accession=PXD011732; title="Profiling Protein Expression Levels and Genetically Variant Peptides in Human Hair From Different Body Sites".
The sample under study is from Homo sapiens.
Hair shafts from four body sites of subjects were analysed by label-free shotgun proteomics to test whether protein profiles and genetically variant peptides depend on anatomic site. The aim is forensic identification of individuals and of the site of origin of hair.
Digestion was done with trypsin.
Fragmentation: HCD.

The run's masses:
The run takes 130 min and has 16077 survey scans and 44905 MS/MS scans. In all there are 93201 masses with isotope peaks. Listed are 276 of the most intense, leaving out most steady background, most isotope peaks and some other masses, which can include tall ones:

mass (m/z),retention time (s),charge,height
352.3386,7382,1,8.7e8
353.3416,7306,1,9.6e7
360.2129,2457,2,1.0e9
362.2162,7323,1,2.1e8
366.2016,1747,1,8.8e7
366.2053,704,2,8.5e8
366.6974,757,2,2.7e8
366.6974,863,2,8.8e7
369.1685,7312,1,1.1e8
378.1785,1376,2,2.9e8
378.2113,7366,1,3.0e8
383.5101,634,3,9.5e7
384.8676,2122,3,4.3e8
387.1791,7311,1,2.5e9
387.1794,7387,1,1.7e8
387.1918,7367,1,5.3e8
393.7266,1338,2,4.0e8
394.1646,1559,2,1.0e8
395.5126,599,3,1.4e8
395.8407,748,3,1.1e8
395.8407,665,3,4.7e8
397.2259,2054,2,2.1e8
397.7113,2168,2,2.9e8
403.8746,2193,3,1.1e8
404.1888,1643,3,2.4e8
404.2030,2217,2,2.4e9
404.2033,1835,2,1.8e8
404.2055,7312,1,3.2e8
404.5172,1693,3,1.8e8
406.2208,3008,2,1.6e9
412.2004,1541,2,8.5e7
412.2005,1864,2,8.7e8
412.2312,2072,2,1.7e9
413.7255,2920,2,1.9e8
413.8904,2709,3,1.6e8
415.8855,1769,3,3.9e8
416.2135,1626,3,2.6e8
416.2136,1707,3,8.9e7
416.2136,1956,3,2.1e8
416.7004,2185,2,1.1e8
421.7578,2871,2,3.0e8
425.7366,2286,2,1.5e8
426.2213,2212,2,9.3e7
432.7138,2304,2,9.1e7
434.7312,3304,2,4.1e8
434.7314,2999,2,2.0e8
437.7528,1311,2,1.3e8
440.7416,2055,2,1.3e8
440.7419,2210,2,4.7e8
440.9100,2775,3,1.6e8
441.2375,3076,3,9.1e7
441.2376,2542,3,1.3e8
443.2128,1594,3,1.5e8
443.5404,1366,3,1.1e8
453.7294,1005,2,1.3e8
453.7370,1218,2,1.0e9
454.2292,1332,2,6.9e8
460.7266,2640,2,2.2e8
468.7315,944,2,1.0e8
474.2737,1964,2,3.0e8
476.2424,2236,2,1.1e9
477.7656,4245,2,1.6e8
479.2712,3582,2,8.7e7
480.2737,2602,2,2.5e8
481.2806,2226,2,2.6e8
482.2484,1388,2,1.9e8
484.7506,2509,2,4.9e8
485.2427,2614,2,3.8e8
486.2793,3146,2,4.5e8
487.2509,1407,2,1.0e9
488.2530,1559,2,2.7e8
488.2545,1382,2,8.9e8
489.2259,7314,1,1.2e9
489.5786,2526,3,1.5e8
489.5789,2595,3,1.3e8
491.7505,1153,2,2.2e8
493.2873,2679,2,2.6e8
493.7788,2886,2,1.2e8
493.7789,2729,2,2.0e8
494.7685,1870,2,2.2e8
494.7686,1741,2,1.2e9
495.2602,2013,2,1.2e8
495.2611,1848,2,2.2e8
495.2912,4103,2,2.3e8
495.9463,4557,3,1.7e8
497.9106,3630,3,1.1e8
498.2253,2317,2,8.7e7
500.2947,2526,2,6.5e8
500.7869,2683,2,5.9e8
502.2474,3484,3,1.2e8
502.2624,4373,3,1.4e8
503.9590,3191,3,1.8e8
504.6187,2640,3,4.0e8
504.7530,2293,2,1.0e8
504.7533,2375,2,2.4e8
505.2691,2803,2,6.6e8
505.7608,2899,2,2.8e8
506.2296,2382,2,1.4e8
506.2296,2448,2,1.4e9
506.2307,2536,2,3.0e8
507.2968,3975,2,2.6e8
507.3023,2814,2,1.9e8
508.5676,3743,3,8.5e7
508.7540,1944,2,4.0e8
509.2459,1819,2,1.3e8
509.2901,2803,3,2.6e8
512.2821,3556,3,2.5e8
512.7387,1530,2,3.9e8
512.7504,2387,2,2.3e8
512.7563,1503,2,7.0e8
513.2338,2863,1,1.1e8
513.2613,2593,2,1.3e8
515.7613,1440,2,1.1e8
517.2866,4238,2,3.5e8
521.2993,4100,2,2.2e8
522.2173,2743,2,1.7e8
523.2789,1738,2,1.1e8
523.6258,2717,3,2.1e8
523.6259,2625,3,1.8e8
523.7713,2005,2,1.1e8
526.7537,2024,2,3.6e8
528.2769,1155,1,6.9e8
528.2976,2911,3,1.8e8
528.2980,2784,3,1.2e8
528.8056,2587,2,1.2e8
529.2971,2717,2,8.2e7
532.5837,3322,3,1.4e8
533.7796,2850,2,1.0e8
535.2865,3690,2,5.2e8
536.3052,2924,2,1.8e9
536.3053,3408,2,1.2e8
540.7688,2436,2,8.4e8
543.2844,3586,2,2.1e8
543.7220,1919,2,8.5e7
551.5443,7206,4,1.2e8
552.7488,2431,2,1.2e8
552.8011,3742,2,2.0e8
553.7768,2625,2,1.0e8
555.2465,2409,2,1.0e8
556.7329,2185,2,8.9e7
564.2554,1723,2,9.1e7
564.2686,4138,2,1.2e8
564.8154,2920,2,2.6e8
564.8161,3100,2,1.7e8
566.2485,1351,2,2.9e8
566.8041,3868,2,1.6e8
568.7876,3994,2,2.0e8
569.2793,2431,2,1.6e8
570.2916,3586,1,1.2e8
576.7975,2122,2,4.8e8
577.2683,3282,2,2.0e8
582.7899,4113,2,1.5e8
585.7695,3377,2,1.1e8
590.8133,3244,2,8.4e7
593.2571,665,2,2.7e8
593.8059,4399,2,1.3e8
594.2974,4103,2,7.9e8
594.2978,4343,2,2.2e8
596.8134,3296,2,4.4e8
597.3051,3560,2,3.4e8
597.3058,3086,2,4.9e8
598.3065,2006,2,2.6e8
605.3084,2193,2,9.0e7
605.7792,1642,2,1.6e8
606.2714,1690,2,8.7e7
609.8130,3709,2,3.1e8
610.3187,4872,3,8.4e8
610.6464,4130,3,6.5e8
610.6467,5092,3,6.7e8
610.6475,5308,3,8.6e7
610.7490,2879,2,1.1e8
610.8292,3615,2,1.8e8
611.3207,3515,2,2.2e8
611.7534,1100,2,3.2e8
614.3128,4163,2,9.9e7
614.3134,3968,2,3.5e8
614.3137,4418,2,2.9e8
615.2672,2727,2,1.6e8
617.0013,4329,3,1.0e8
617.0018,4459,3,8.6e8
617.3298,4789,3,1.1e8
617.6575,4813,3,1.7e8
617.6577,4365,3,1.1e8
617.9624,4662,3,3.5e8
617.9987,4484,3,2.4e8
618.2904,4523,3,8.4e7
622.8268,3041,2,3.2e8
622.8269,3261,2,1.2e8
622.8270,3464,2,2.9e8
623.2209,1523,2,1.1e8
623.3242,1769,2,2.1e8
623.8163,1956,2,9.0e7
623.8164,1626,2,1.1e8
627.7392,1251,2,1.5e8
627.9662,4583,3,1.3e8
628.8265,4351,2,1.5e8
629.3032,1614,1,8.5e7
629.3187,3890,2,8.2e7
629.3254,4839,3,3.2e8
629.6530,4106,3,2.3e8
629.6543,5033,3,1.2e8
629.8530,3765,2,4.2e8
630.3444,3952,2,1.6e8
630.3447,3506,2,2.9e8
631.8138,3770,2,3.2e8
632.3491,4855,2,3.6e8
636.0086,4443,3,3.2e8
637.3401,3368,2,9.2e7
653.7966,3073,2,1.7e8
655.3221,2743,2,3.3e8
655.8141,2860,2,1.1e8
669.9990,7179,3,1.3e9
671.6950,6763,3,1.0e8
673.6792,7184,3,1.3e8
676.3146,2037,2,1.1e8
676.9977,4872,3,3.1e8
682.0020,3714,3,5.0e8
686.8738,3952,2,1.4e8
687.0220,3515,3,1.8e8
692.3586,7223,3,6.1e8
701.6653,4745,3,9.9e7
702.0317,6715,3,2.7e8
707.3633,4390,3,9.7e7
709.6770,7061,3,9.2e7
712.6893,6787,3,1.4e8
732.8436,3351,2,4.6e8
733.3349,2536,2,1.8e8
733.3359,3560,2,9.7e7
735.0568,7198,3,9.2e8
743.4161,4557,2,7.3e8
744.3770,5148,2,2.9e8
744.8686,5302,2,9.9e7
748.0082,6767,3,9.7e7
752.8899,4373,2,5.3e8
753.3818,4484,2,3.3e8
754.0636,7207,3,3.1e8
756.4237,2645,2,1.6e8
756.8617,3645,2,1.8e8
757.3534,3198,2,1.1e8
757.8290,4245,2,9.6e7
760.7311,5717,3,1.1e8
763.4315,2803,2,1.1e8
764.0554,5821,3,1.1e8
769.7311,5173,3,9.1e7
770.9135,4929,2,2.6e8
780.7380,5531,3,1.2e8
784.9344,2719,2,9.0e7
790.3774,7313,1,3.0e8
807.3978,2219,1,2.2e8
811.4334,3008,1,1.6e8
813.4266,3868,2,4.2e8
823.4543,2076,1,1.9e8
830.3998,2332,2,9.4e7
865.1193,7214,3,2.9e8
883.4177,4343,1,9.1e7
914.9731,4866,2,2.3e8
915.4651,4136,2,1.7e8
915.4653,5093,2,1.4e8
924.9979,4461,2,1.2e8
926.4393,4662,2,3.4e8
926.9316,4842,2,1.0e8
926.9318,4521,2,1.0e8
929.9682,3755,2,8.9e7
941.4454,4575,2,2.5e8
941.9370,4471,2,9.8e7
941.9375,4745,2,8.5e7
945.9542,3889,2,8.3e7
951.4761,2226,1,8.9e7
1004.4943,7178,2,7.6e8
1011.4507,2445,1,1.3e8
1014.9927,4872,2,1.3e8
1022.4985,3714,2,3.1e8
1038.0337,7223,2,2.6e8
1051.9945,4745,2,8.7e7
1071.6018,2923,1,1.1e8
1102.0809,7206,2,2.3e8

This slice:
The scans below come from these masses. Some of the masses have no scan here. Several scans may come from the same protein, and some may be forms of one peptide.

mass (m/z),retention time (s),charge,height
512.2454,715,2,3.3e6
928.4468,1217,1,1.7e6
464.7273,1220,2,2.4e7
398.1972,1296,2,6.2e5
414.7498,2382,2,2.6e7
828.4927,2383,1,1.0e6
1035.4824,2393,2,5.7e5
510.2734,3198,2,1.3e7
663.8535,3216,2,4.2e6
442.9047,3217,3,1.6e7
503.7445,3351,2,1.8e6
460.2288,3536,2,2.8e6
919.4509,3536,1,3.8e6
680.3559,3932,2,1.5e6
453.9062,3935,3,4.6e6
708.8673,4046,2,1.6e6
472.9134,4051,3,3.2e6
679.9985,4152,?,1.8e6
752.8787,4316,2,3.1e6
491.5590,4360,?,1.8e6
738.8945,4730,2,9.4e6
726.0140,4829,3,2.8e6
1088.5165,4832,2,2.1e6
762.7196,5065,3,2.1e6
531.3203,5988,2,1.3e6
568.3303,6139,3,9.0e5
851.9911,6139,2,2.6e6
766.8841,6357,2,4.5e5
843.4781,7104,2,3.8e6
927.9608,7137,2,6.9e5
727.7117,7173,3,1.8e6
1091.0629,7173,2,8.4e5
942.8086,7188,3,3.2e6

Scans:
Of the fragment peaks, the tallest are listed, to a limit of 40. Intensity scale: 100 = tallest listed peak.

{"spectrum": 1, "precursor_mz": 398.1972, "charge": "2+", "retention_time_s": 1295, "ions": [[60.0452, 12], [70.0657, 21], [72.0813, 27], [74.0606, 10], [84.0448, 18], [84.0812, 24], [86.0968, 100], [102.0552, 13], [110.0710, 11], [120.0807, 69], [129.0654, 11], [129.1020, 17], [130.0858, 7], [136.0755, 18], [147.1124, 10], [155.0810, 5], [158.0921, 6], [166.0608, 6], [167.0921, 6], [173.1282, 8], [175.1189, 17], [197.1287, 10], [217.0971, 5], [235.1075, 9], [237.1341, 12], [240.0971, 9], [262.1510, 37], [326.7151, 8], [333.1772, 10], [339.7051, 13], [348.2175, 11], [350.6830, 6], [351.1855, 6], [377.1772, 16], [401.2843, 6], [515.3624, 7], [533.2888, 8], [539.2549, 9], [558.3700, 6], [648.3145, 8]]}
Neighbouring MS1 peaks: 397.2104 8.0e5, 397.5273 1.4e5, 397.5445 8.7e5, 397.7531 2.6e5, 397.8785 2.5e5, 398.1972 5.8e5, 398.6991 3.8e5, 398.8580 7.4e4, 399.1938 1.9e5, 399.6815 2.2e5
Proposed peptides:
#1 FDTVADK (70%)
Source protein: Dual specificity protein phosphatase 14 (DUSP14, O95147), if the peptide is right
Peak identities:
72.08 → imm V
74.06 → imm T
84.08 → imm K-NH3
120.08 → imm F
129.10 → y1-H2O
130.09 → y1-NH3
147.11 → y1
235.11 → a2
333.18 → y3
533.29 → y5
648.31 → y6

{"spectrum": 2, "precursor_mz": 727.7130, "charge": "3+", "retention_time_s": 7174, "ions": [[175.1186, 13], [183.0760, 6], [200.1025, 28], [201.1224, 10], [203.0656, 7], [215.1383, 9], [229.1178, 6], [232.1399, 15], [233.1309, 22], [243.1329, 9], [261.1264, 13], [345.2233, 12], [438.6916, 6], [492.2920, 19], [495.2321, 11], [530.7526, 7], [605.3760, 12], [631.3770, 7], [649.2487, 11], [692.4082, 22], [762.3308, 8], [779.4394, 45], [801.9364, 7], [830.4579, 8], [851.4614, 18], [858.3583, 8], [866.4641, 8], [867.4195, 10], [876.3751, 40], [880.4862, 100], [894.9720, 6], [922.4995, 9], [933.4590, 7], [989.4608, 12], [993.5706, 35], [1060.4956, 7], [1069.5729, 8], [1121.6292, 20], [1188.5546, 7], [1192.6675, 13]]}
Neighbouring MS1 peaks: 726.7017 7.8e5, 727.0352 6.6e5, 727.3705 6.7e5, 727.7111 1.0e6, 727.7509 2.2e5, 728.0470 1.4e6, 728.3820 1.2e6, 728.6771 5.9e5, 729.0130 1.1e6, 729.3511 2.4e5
Proposed peptides:
#1 M[+15.9949]ISEGDIGGIAQITSSLFLGR (99%)
Source protein: Dual specificity protein phosphatase 14 (DUSP14, O95147)
Peak identities:
175.12 → y1
200.10 → int. AQ
201.12 → int. IS
215.14 → int. IT
229.12 → int. DI
232.14 → y2
233.13 → a2
261.13 → b2
345.22 → y3
492.29 → y4
605.38 → y5
649.25 → b6
692.41 → y6
762.33 → b7
779.44 → y7
858.36 → b9-H2O
876.38 → b9
880.49 → y8
989.46 → b10
993.57 → y9
1060.50 → b11
1121.63 → y10
1188.55 → b12
1192.67 → y11

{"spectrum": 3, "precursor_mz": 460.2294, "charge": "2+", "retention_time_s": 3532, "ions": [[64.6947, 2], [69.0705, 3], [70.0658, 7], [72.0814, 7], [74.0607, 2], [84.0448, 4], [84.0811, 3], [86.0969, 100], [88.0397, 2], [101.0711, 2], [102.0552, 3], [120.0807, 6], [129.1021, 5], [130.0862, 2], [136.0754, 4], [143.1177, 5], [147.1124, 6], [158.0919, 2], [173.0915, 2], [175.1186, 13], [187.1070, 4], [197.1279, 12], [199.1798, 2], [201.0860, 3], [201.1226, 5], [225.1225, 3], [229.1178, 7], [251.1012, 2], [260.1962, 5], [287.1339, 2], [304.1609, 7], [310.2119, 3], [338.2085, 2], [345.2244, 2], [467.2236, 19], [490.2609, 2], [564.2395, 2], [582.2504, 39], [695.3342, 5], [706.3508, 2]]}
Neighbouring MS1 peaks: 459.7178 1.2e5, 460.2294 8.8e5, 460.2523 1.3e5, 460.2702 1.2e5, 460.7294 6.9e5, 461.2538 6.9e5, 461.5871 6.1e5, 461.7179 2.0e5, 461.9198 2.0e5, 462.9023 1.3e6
Proposed peptides:
#1 [-17.0265]-QLIDYER (99%)
Source protein: Dual specificity protein phosphatase 14 (DUSP14, O95147)
Peak identities:
84.04 → a1
86.10 → imm L/I
88.04 → imm D
101.07 → imm Q
102.06 → imm E
136.08 → imm Y
158.09 → y1-NH3
175.12 → y1
197.13 → a2
201.12 → int. ID-CO
225.12 → b2
229.12 → int. ID
287.13 → y2-NH3
304.16 → y2
310.21 → a3
338.21 → b3
467.22 → y3
564.24 → y4-H2O
582.25 → y4
695.33 → y5

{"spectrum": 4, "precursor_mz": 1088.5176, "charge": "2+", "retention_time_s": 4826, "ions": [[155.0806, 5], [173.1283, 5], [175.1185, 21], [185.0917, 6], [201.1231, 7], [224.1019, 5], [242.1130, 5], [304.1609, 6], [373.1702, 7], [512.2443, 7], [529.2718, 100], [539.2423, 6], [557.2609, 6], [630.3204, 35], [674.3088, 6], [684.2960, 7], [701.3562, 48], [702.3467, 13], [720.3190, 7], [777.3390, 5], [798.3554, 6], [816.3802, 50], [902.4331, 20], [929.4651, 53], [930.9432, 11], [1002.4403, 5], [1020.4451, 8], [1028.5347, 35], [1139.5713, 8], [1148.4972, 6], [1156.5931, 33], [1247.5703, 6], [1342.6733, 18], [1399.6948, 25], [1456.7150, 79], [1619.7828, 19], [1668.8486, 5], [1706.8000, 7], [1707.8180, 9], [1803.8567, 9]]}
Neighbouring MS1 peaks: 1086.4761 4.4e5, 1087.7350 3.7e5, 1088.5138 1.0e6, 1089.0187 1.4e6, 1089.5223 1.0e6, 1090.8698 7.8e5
Proposed peptides:
#1 SDLGPSYGGWQVLDATPQER (99%)
Source protein: Protein-glutamine gamma-glutamyltransferase E (TGM3, Q08188)
Peak identities:
155.08 → int. GP
175.12 → y1
185.09 → int. PS
224.10 → int. GPS-H2O
242.11 → int. GPS
304.16 → y2
373.17 → b4
512.24 → y4-NH3
529.27 → y4
539.24 → b6-H2O
557.26 → b6
630.32 → y5
701.36 → y6
720.32 → b7
777.34 → b8
816.38 → y7
902.43 → y16^2+
929.47 → y8
930.94 → y17^2+
1020.45 → b10
1028.53 → y9
1139.57 → y10-NH3
1148.50 → b11
1156.59 → y10
1247.57 → b12
1342.67 → y11
1399.69 → y12
1456.72 → y13
1619.78 → y14
1706.80 → y15
1707.82 → y15 M+1
1803.86 → y16

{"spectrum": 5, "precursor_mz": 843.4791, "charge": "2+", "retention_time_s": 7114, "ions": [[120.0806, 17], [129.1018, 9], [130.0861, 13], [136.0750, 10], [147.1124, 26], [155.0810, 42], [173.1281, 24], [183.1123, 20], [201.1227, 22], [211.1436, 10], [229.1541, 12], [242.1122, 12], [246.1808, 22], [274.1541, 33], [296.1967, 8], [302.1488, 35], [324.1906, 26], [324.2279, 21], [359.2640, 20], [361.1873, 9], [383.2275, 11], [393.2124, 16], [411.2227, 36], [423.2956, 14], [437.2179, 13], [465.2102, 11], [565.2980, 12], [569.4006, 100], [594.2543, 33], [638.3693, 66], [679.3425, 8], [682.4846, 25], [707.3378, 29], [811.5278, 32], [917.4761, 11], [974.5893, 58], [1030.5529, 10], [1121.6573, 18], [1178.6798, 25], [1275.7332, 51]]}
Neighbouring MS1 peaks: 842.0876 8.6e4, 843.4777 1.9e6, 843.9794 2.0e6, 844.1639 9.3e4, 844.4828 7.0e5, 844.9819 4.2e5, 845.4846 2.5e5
Proposed peptides:
#1 [-17.0265]-QVLSPGFYEIPILVK (99%)
Source protein: Desmoglein-4 (DSG4, Q86SJ6)
Peak identities:
120.08 → imm F
129.10 → y1-H2O
130.09 → y1-NH3
136.08 → imm Y
147.11 → y1
155.08 → int. PG
173.13 → int. LS-CO
183.11 → a2
201.12 → int. LS
211.14 → int. IP
229.15 → y2-NH3
242.11 → int. SPG
246.18 → y2
296.20 → a3
302.15 → int. PGF
324.19 → b3
324.23 → int. IPI
359.26 → y3
383.23 → a4
393.21 → b4-H2O
411.22 → b4
423.30 → int. PILV
465.21 → int. PGFY
565.30 → b6
569.40 → y5
594.25 → int. PGFYE
638.37 → y11^2+
682.48 → y6
707.34 → int. PGFYEI
811.53 → y7
974.59 → y8
1121.66 → y9
1178.68 → y10
1275.73 → y11

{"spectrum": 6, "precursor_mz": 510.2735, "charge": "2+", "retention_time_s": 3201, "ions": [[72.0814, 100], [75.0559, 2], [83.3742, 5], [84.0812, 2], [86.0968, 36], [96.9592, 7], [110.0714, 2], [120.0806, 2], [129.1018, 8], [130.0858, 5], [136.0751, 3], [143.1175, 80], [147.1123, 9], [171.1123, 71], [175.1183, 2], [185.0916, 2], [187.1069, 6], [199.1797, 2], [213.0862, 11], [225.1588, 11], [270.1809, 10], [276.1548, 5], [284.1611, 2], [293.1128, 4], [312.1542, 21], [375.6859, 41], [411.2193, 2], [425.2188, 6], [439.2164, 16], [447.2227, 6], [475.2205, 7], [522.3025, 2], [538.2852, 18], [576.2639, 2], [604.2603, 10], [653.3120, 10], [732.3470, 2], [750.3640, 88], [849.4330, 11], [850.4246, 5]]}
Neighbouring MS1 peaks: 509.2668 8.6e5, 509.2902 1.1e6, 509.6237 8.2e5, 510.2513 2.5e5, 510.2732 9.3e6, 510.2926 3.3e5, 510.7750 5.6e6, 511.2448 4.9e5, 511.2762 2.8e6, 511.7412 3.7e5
Proposed peptides:
#1 GIVPDVYEK (99%)
Source protein: Dual specificity protein phosphatase 14 (DUSP14, O95147)
Peak identities:
72.08 → imm V
84.08 → imm K-NH3
86.10 → imm L/I
129.10 → y1-H2O
130.09 → y1-NH3
136.08 → imm Y
143.12 → a2
147.11 → y1
171.11 → b2
185.09 → int. PD-CO
213.09 → int. PD
270.18 → b3
276.15 → y2
293.11 → int. YE
312.15 → int. VPD
375.69 → y6^2+
411.22 → int. VPDV
425.22 → y7^2+
439.22 → y3
475.22 → int. PDVY
538.29 → y4
604.26 → int. PDVYE
653.31 → y5
732.35 → y6-H2O
750.36 → y6
849.43 → y7

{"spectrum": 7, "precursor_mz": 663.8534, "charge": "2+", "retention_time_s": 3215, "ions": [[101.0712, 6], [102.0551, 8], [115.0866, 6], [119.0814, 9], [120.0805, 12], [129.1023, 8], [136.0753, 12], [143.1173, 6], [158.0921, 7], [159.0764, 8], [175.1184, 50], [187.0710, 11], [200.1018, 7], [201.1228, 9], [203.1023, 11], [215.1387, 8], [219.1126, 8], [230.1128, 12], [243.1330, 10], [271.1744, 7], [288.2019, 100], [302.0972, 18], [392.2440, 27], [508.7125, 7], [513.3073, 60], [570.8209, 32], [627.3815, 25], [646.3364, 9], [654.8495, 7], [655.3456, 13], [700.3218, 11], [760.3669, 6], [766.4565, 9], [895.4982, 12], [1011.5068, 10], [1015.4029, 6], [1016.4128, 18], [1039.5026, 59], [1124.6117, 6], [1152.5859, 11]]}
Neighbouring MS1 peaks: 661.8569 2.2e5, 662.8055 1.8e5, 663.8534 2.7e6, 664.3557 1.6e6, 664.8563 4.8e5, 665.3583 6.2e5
Proposed peptides:
#1 GEDLERPLELR (99%)
Source protein: Desmoglein-4 (DSG4, Q86SJ6)
Peak identities:
102.06 → imm E
158.09 → y1-NH3
159.08 → a2
175.12 → y1
187.07 → b2
215.14 → int. LE-CO
243.13 → int. LE
271.17 → y2-NH3
288.20 → y2
302.10 → b3
392.24 → y6^2+
513.31 → y8^2+
570.82 → y9^2+
627.38 → y5
654.85 → prec-H2O^2+
655.35 → prec-NH3^2+
700.32 → b6
766.46 → y6-NH3
895.50 → y7-NH3
1011.51 → a9
1039.50 → b9
1152.59 → b10

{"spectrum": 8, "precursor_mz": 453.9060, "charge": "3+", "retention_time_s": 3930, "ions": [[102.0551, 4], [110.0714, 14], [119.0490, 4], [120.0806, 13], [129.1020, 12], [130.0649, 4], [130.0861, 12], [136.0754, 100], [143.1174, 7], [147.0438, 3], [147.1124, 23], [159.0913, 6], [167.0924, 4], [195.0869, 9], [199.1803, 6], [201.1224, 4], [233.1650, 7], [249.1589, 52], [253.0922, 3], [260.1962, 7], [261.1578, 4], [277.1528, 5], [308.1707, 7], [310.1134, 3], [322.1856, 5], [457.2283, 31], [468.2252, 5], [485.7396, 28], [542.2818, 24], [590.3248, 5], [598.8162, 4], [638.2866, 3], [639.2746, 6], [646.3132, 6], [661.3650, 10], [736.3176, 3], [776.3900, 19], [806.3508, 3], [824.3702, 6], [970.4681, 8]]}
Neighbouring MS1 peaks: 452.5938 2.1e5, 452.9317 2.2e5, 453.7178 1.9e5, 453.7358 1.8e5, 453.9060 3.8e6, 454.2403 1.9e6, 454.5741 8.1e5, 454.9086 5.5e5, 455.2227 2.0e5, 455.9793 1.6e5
Proposed peptides:
#1 YIIGHDAGSWLK (99%)
Source protein: Desmoglein-4 (DSG4, Q86SJ6)
Peak identities:
110.07 → imm H
129.10 → y1-H2O
130.09 → y1-NH3
136.08 → imm Y
147.11 → y1
159.09 → imm W
167.09 → int. GH-CO
195.09 → int. GH
249.16 → a2
253.09 → int. HD
260.20 → y2
277.15 → b2
308.17 → int. IGH
310.11 → int. GHD
457.23 → y8^2+
485.74 → y9^2+
542.28 → y10^2+
590.32 → y5
661.37 → y6
776.39 → y7
970.47 → y9

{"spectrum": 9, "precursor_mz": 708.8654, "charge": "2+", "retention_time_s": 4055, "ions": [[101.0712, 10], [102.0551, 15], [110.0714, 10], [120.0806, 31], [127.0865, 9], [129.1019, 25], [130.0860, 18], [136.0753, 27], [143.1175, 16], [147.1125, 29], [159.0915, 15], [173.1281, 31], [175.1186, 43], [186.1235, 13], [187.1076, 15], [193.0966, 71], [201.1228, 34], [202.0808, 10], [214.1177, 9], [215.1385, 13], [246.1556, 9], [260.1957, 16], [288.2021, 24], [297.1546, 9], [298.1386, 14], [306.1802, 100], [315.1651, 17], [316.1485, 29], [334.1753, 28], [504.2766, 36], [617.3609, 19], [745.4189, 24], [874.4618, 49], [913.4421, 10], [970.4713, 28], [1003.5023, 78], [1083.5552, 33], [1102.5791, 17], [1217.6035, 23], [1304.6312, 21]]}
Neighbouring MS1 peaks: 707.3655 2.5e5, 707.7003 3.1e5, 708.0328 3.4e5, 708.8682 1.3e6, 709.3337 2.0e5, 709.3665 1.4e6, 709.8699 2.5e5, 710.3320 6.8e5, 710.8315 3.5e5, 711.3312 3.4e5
Proposed peptides:
#1 [+57.0215]-YIIGHDAGSWLK (35%)
Source protein: Desmoglein-4 (DSG4, Q86SJ6), if the peptide is right
Peak identities:
110.07 → imm H
129.10 → y1-H2O
130.09 → y1-NH3
136.08 → imm Y
147.11 → y1
159.09 → imm W
193.10 → a1
260.20 → y2
306.18 → a2
334.18 → b2
504.28 → b4
913.44 → y8
970.47 → y9
1083.56 → y10

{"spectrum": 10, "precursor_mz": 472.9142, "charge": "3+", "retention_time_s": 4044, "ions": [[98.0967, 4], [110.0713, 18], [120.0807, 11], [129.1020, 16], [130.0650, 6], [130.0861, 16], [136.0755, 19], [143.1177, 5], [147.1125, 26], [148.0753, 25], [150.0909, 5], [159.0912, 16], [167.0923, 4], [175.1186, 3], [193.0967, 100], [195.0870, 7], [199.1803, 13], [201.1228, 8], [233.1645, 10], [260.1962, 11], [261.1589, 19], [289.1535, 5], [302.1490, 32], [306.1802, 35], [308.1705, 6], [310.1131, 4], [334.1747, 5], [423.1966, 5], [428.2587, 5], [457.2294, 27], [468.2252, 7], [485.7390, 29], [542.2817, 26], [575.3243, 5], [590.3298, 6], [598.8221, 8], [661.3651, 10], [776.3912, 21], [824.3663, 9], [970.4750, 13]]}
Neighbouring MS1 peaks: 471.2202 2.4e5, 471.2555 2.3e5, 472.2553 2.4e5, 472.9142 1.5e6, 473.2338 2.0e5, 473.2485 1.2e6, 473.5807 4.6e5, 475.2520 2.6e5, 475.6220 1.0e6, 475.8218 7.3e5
Relative to scan 8, the neutral mass is about 57.02 Da heavier. Recurring here: that scan's y2, y5, y6, y7, y8^2+, y9, y9^2+ and y10^2+. Moved by the same mass: that scan's b2 to 334.17.
Proposed peptides:
#1 [+57.0215]-YIIGHDAGSWLK (85%)
Source protein: Desmoglein-4 (DSG4, Q86SJ6)
Peak identities:
110.07 → imm H
129.10 → y1-H2O
130.09 → y1-NH3
136.08 → imm Y
147.11 → y1
159.09 → imm W
167.09 → int. GH-CO
193.10 → a1
195.09 → int. GH
260.20 → y2
306.18 → a2
308.17 → int. IGH
310.11 → int. GHD
334.17 → b2
423.20 → int. IGHD
457.23 → y8^2+
485.74 → y9^2+
542.28 → y10^2+
590.33 → y5
598.82 → y11^2+
661.37 → y6
776.39 → y7
970.48 → y9

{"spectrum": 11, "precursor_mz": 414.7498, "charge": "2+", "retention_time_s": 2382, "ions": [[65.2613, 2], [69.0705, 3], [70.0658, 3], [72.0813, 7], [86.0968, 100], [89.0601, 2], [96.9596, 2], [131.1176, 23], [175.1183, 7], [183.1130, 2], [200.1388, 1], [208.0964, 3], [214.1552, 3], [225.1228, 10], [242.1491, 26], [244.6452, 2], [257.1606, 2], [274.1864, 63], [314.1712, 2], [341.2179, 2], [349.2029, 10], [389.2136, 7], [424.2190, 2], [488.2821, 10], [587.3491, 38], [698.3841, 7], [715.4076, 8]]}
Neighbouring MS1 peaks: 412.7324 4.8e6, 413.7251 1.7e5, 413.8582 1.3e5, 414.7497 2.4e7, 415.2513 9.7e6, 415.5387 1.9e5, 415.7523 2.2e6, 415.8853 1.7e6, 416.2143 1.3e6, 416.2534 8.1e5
Proposed peptides:
#1 IQVVDVR (99%)
Source protein: Desmoglein-4 (DSG4, Q86SJ6)
Peak identities:
72.08 → imm V
86.10 → imm L/I
175.12 → y1
214.16 → a2
225.12 → b2-NH3
242.15 → b2
244.65 → y4^2+
257.16 → y2-NH3
274.19 → y2
314.17 → int. VVD
341.22 → b3
349.20 → y6-H2O^2+
389.21 → y3
488.28 → y4
587.35 → y5
698.38 → y6-NH3
715.41 → y6

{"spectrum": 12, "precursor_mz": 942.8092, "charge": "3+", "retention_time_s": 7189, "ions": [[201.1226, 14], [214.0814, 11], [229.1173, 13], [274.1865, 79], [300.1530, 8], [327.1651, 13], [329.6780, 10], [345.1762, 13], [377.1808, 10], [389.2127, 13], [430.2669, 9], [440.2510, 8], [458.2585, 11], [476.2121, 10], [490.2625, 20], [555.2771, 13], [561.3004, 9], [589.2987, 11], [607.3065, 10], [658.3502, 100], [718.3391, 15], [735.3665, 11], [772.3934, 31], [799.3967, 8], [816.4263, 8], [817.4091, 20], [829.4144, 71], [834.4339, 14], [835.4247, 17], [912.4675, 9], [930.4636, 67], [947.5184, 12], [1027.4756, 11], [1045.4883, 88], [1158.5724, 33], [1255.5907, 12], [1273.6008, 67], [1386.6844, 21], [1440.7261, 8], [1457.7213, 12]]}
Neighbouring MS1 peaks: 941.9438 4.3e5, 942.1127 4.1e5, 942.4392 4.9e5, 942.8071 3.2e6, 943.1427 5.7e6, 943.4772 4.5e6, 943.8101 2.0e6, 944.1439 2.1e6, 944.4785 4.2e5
Proposed peptides:
#1 GSSLLNYVLGTYTAIDLDTGNPATDVR (99%)
Source protein: Desmoglein-4 (DSG4, Q86SJ6)
Peak identities:
201.12 → int. SL
214.08 → b3-H2O
229.12 → int. ID
274.19 → y2
300.15 → int. AID
327.17 → b4-H2O
329.68 → y6^2+
345.18 → b4
377.18 → int. NYV
389.21 → y3
430.27 → a5
440.25 → b5-H2O
458.26 → b5
490.26 → y4
555.28 → b6-NH3
561.30 → y5
658.35 → y6
718.34 → b7-NH3
735.37 → b7
772.39 → y7
816.43 → b8-H2O
817.41 → b8-NH3
829.41 → y8
834.43 → b8
930.46 → y9
947.52 → b9
1027.48 → y10-H2O
1045.49 → y10
1158.57 → y11
1255.59 → y12-H2O
1273.60 → y12
1386.68 → y13
1440.73 → b14
1457.72 → y14

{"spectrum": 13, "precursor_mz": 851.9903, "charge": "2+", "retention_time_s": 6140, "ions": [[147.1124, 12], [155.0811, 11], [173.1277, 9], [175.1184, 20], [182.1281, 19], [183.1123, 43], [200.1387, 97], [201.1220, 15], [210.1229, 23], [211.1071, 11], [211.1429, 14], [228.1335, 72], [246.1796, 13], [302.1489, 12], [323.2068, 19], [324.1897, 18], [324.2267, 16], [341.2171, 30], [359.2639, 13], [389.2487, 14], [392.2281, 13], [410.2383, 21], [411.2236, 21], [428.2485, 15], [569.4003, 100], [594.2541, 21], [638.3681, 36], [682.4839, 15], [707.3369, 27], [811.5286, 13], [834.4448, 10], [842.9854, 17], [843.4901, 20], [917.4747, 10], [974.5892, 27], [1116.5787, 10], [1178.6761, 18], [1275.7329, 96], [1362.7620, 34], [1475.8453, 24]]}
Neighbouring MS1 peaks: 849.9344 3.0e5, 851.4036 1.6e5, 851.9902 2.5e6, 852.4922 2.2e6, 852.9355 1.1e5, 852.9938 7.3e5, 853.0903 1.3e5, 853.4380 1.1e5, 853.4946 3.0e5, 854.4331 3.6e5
Compared with scan 5, the neutral mass is about 17.02 Da heavier. Shared peaks include scan 5's y3, y5, y6, y7, y8, y10, y11 and y11^2+. Shifted by that mass: scan 5's b3 to 341.22, b4 to 428.25.
Proposed peptides:
#1 QVLSPGFYEIPILVK (99%)
Source protein: Desmoglein-4 (DSG4, Q86SJ6)
Peak identities:
147.11 → y1
155.08 → int. PG
173.13 → int. LS-CO
183.11 → int. LS-H2O
200.14 → a2
201.12 → int. LS
210.12 → b2-H2O
211.11 → b2-NH3
211.14 → int. IP
228.13 → b2
246.18 → y2
302.15 → int. PGF
323.21 → b3-H2O
324.19 → b3-NH3
324.23 → int. IPI
341.22 → b3
359.26 → y3
410.24 → b4-H2O
411.22 → b4-NH3
428.25 → b4
569.40 → y5
594.25 → int. PGFYE
638.37 → y11^2+
682.48 → y6
707.34 → int. PGFYEI
811.53 → y7
842.99 → prec-H2O^2+
843.49 → prec-H2O^2+ M+1
974.59 → y8
1116.58 → b10-H2O
1178.68 → y10
1275.73 → y11
1362.76 → y12
1475.85 → y13

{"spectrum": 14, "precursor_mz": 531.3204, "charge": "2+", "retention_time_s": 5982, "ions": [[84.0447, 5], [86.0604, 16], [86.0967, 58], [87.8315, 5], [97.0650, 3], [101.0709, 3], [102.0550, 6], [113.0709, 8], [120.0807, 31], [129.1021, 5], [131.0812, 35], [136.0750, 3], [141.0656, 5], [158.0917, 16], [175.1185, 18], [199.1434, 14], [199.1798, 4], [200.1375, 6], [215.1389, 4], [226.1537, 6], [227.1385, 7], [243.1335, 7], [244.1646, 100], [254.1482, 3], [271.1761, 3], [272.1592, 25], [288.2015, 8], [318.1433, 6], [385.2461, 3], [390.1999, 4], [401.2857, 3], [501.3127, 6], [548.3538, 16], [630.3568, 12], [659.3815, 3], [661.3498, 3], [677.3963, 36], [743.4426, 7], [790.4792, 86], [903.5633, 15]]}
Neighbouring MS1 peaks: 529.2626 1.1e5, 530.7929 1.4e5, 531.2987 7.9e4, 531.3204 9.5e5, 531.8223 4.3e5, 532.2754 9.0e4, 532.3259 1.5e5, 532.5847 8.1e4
Proposed peptides:
#1 [+57.0215]-TLIEFLLR (85%)
Source protein: Cytosol aminopeptidase (LAP3, P28838)
Peak identities:
84.04 → imm E-H2O
86.10 → imm L/I
102.06 → imm E
120.08 → imm F
131.08 → a1
158.09 → y1-NH3
175.12 → y1
215.14 → int. IE-CO
243.13 → int. IE
244.16 → a2
254.15 → b2-H2O
271.18 → y2-NH3
272.16 → b2
288.20 → y2
385.25 → b3
390.20 → int. IEF
401.29 → y3
548.35 → y4
659.38 → y5-H2O
661.35 → b5
677.40 → y5
790.48 → y6
903.56 → y7

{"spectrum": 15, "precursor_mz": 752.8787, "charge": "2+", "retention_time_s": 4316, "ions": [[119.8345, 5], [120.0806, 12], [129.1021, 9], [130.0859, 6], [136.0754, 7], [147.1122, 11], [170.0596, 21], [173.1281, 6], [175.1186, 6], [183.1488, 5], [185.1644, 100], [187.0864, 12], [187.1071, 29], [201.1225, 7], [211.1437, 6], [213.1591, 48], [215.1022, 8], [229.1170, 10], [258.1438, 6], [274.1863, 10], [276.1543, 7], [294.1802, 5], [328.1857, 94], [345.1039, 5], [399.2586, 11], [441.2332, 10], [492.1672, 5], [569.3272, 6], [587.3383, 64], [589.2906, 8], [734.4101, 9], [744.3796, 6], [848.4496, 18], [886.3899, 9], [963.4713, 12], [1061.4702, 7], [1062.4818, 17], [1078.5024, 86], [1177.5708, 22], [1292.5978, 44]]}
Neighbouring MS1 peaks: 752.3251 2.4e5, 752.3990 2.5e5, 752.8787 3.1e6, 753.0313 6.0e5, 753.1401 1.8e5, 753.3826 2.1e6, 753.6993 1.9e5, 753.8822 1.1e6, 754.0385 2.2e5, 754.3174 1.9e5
Proposed peptides:
#1 VLDVN[+0.9840]DNFPTLEK (98%)
Source protein: Desmoglein-4 (DSG4, Q86SJ6)
Peak identities:
120.08 → imm F
129.10 → y1-H2O
130.09 → y1-NH3
147.11 → y1
185.16 → a2
187.11 → int. DV-CO
201.12 → int. LD-CO
213.16 → b2
215.10 → int. DV
229.12 → int. LD
258.14 → y2-H2O
276.15 → y2
328.19 → b3
345.10 → int. N[+0.9840]DN
441.23 → int. PTLE
569.33 → y5-H2O
587.34 → y5
589.29 → y10^2+
734.41 → y6
848.45 → y7
963.47 → y8
1061.47 → y9-NH3
1078.50 → y9
1177.57 → y10
1292.60 → y11

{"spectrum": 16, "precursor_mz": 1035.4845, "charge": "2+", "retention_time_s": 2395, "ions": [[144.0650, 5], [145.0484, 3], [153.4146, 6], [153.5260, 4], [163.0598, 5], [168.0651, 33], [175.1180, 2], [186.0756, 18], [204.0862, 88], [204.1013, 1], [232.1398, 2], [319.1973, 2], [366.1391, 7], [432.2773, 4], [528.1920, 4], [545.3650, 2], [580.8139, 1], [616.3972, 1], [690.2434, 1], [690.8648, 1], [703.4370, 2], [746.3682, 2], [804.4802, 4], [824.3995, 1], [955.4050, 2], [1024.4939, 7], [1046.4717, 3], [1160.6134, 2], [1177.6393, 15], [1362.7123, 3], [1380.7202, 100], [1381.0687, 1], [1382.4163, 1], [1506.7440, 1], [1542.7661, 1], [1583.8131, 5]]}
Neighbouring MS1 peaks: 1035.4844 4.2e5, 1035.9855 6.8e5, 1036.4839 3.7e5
Proposed peptides:
#1 STN[+892.3172]ATSAILTAK (90%)
Source protein: Desmoglein-4 (DSG4, Q86SJ6)
Peak identities:
144.07 → oxonium HexNAc fragment
168.07 → oxonium HexNAc-2H2O
186.08 → oxonium HexNAc-H2O
204.09 → oxonium HexNAc
319.20 → y3
366.14 → oxonium HexHexNAc
432.28 → y4
528.19 → oxonium Hex2HexNAc
545.37 → y5
616.40 → y6
690.86 → Y1^2+
703.44 → y7
746.37 → b8
804.48 → y8
1177.64 → Y0
1380.72 → Y1
1583.81 → Y2

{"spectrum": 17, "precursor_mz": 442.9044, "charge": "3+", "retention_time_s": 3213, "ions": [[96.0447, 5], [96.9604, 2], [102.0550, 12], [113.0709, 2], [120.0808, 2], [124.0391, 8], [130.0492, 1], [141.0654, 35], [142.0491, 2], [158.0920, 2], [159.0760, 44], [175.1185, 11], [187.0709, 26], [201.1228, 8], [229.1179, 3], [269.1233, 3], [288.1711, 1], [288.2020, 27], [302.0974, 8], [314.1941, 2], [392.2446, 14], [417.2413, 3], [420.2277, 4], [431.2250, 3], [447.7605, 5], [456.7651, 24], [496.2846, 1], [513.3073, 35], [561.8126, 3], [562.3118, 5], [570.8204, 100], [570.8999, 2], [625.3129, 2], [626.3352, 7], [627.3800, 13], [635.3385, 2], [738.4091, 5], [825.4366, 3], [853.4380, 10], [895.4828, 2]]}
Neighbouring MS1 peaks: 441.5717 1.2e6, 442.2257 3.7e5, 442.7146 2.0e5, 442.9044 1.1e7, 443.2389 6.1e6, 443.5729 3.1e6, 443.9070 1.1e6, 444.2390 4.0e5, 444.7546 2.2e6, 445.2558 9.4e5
Same neutral mass as scan 7, in a different charge state and at about the same time. The peaks in common include scan 7's b2, b3, y1, y2, y5, y6^2+, y8^2+ and y9^2+.
Proposed peptides:
#1 GEDLERPLELR (99%)
Source protein: Desmoglein-4 (DSG4, Q86SJ6)
Peak identities:
102.06 → imm E
158.09 → y1-NH3
159.08 → a2
175.12 → y1
187.07 → b2
201.12 → int. DL-CO
229.12 → int. DL
288.20 → y2
302.10 → b3
314.19 → y5^2+
392.24 → y6^2+
417.24 → y3
447.76 → y7-H2O^2+
456.77 → y7^2+
496.28 → int. LERP
513.31 → y8^2+
561.81 → y9-H2O^2+
562.31 → y9-NH3^2+
570.82 → y9^2+
626.34 → y10-H2O^2+
627.38 → y5
635.34 → y10^2+

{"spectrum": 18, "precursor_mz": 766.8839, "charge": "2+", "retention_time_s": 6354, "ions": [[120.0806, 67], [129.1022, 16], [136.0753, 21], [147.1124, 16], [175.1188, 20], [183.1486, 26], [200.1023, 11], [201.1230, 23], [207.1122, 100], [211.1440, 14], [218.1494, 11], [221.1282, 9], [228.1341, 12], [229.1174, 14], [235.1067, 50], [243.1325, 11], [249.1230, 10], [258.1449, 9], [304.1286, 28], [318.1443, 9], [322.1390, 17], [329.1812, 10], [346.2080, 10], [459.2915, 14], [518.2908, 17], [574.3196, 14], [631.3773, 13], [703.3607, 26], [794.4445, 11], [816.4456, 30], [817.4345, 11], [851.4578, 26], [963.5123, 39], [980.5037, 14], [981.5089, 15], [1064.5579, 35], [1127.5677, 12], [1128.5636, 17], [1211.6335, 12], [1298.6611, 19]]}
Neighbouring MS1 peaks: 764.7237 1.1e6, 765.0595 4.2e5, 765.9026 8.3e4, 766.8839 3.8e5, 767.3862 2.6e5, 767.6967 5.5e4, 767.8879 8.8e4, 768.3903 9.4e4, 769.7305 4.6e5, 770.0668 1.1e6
Proposed peptides:
#1 SFSFTFLEDLQAK (99%)
Source protein: Serpin B13 (SERPINB13, Q9UIV8)
Peak identities:
120.08 → imm F
129.10 → y1-H2O
147.11 → y1
200.10 → int. QA
201.12 → y2-NH3
207.11 → a2
218.15 → y2
221.13 → int. FT-CO
229.12 → int. DL
235.11 → b2
243.13 → int. LE
249.12 → int. FT
304.13 → b3-H2O
322.14 → b3
329.18 → y3-NH3
346.21 → y3
459.29 → y4
574.32 → y5
703.36 → y6
816.45 → y7
963.51 → y8
1064.56 → y9
1211.63 → y10
1298.66 → y11

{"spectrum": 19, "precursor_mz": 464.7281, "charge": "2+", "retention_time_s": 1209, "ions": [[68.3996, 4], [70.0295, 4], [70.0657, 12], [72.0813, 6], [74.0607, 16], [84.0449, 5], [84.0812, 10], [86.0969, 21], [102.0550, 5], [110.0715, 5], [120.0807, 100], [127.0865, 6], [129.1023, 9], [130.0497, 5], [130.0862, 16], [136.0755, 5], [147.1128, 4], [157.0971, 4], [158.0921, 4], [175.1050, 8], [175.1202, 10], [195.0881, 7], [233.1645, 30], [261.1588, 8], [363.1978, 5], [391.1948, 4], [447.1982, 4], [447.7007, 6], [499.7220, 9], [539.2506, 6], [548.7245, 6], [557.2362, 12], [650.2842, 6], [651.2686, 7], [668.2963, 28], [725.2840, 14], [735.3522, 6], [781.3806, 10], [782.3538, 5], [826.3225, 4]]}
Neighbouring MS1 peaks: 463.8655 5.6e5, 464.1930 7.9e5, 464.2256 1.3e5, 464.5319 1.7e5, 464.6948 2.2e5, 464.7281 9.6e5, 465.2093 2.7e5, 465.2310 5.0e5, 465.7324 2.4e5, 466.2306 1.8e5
Proposed peptides:
#1 FLQEQNK plus a sodium ion in place of a proton (+21.982 Da), site not determined (90%)
Source protein: Ubiquitin carboxyl-terminal hydrolase 17-like protein 10 (USP17L10, C9JJH3) (or a close relative)
Peak identities:
84.04 → imm Q-NH3
84.08 → imm K-NH3
86.10 → imm L/I
120.08 → imm F
129.10 → y1-H2O
130.09 → y1-NH3
147.11 → y1
233.16 → a2
261.16 → b2
391.19 → y6^2+
650.28 → b5-H2O
651.27 → b5-NH3
668.30 → b5
781.38 → y6
782.35 → b6

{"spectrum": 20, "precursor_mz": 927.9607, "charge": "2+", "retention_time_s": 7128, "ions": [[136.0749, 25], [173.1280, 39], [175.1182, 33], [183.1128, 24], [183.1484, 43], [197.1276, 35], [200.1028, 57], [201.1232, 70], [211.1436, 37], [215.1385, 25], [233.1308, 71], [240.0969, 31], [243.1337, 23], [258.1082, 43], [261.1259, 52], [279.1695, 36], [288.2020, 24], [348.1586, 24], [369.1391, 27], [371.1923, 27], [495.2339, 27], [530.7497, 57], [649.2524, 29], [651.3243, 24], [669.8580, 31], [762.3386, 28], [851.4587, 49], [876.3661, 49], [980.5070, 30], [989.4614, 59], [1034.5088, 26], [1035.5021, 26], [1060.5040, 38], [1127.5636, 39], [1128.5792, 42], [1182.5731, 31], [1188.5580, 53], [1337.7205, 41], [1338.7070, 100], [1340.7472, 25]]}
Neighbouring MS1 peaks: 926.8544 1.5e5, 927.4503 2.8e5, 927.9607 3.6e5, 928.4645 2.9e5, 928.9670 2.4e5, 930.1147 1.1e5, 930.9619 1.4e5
Relative to scan 2, the neutral mass is about 326.21 Da lighter. Shared peaks include scan 2's b2, b6, b7, b9, b10, b11 and b12. Moved by the same mass: scan 2's y5 to 279.17 (y2 here).
Proposed peptides:
#1 M[+15.9949]ISEGDIGGIAQITSSLF (99%)
Source protein: Dual specificity protein phosphatase 14 (DUSP14, O95147)
Peak identities:
197.13 → b2-CH4SO
233.13 → a2
261.13 → b2
279.17 → y2
348.16 → b3
649.25 → b6
762.34 → b7
876.37 → b9
989.46 → b10
1060.50 → b11
1188.56 → b12

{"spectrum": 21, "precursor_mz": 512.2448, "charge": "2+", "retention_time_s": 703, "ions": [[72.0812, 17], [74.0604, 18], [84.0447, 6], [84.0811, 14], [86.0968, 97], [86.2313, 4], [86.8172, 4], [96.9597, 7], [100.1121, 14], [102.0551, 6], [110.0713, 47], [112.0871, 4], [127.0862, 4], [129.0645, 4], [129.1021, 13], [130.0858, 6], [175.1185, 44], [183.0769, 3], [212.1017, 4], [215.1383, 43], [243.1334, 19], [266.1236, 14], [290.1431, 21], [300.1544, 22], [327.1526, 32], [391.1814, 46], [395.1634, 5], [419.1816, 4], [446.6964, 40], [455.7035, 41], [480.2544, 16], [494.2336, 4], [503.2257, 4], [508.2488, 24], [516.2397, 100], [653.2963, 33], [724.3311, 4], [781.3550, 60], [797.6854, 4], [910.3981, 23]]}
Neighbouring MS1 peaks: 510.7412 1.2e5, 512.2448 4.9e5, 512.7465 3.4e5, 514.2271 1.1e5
Proposed peptides:
#1 IEGAHPEDR (99%)
Source protein: Desmoglein-4 (DSG4, Q86SJ6)
Peak identities:
84.04 → imm E-H2O
86.10 → imm L/I
102.06 → imm E
110.07 → imm H
112.09 → imm R-NH3
129.06 → int. GA
175.12 → y1
215.14 → a2
243.13 → b2
266.12 → int. GAH
290.14 → y2
300.15 → b3
327.15 → y5^2+
391.18 → y7^2+
395.16 → int. EGAH
446.70 → y8-H2O^2+
455.70 → y8^2+
480.25 → a5
508.25 → b5
516.24 → y4
653.30 → y5
724.33 → y6
781.36 → y7
910.40 → y8

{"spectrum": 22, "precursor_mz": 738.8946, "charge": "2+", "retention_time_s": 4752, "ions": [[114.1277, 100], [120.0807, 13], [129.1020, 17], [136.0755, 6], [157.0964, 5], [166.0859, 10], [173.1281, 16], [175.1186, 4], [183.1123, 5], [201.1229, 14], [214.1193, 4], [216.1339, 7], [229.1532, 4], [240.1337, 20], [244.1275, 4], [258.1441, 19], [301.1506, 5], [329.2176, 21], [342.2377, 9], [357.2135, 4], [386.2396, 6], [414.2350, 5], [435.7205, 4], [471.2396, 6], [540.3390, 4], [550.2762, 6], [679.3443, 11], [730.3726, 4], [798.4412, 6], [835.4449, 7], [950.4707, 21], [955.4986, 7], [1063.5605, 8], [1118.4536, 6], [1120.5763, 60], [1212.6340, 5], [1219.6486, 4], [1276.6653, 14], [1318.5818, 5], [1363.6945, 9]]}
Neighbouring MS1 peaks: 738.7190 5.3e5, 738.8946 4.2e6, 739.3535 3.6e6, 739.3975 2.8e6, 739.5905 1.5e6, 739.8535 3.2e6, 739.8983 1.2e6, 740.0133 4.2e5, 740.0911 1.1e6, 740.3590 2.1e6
Proposed peptides:
#1 ISGVGIDRPPYGVF (99%)
Source protein: Desmoglein-4 (DSG4, Q86SJ6)
Peak identities:
120.08 → imm F
129.10 → int. GV-CO
136.08 → imm Y
157.10 → int. GV
166.09 → y1
173.13 → a2
183.11 → b2-H2O
201.12 → b2
214.12 → int. GVG
240.13 → b3-H2O
244.13 → int. SGV
258.14 → b3
301.15 → int. SGVG
329.22 → a4
357.21 → b4
386.24 → a5
414.24 → b5
679.34 → y6
798.44 → b8
835.44 → y7
950.47 → y8
1063.56 → y9
1120.58 → y10
1212.63 → b12
1219.65 → y11
1276.67 → y12
1363.69 → y13

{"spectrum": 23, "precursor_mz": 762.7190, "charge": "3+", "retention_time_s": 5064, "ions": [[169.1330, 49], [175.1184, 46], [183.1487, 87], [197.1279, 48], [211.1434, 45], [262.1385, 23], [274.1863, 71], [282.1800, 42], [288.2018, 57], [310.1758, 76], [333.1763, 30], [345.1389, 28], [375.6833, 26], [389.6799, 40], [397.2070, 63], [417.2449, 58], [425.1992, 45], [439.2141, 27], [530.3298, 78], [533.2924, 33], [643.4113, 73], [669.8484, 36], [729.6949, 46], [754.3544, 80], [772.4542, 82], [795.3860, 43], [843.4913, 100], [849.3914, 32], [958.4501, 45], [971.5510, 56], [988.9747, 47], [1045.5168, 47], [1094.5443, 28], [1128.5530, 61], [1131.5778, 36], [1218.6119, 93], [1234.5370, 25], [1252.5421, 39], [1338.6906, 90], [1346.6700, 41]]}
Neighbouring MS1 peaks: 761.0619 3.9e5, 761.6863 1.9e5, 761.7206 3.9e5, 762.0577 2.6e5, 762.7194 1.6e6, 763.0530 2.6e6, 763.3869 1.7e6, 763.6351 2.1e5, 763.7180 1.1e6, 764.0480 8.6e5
Proposed peptides:
#1 VPLADM[+15.9949]PHAPIGLYFDTVADK (95%)
Source protein: Dual specificity protein phosphatase 14 (DUSP14, O95147)
Peak identities:
169.13 → a2
197.13 → b2
262.14 → y2
282.18 → int. PLA
333.18 → y3
389.68 → y7-NH3^2+
397.21 → int. PLAD
439.21 → b8^2+
533.29 → y5
669.85 → y12^2+
729.69 → y20^3+
795.39 → y7
958.45 → y8
988.97 → y18^2+
1045.52 → b10
1128.55 → y10
1338.69 → y12

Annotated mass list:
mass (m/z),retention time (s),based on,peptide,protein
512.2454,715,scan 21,IEGAHPEDR,DSG4
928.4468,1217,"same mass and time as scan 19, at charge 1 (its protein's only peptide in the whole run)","FLQEQNK, carrying a sodium ion in place of a proton (+21.982 Da) at an undetermined site",USP17L10 (or a close relative) (rests on one peptide)
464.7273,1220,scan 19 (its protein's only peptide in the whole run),FLQEQNK + a sodium ion in place of a proton (+21.982 Da) (site open),USP17L10 (or a close relative) (rests on one peptide)
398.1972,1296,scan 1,FDTVADK (uncertain),"DUSP14, if the peptide is right"
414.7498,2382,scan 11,IQVVDVR,DSG4
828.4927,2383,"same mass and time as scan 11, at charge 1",IQVVDVR,DSG4
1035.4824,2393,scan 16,STN[+892.3172]ATSAILTAK,DSG4
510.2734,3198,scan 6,GIVPDVYEK,DUSP14
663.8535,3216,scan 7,GEDLERPLELR,DSG4
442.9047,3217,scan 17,GEDLERPLELR,DSG4
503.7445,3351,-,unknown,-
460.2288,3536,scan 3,[-17.0265]-QLIDYER,DUSP14
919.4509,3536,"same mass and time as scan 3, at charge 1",[-17.0265]-QLIDYER,DUSP14
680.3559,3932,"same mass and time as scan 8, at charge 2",YIIGHDAGSWLK,DSG4
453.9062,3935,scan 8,YIIGHDAGSWLK,DSG4
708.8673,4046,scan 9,[+57.0215]-YIIGHDAGSWLK (only a guess),"DSG4, if the peptide is right"
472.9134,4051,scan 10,[+57.0215]-YIIGHDAGSWLK,DSG4
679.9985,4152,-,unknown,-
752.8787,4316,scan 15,VLDVN[+0.9840]DNFPTLEK,DSG4
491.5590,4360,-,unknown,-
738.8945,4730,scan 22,ISGVGIDRPPYGVF,DSG4
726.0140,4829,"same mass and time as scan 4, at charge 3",SDLGPSYGGWQVLDATPQER,TGM3
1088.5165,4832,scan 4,SDLGPSYGGWQVLDATPQER,TGM3
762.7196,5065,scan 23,VPLADM[+15.9949]PHAPIGLYFDTVADK,DUSP14
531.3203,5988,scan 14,[+57.0215]-TLIEFLLR,LAP3
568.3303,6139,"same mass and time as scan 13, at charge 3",QVLSPGFYEIPILVK,DSG4
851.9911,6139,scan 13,QVLSPGFYEIPILVK,DSG4
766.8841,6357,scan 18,SFSFTFLEDLQAK,SERPINB13
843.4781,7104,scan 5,[-17.0265]-QVLSPGFYEIPILVK,DSG4
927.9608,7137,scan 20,M[+15.9949]ISEGDIGGIAQITSSLF,DUSP14
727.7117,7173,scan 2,M[+15.9949]ISEGDIGGIAQITSSLFLGR,DUSP14
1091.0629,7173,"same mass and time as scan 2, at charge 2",M[+15.9949]ISEGDIGGIAQITSSLFLGR,DUSP14
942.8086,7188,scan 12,GSSLLNYVLGTYTAIDLDTGNPATDVR,DSG4

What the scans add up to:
- Scans 2, 3, 6, 20 and 23: 5 peptides of Dual specificity protein phosphatase 14 (DUSP14, O95147). These scans cover residues 18-38, 76-96, 157-163 and 179-187 of its 198 residues. Scan 1 may belong here too.
- Scans 5, 7, 8, 10, 11, 12, 13, 15, 16, 17, 21 and 22: 9 peptides of Desmoglein-4 (DSG4, Q86SJ6). These scans cover residues 87-100, 134-144, 259-271, 374-380, 400-438, 543-569 and 683-691 of its 1040 residues. Scan 9 may belong here too.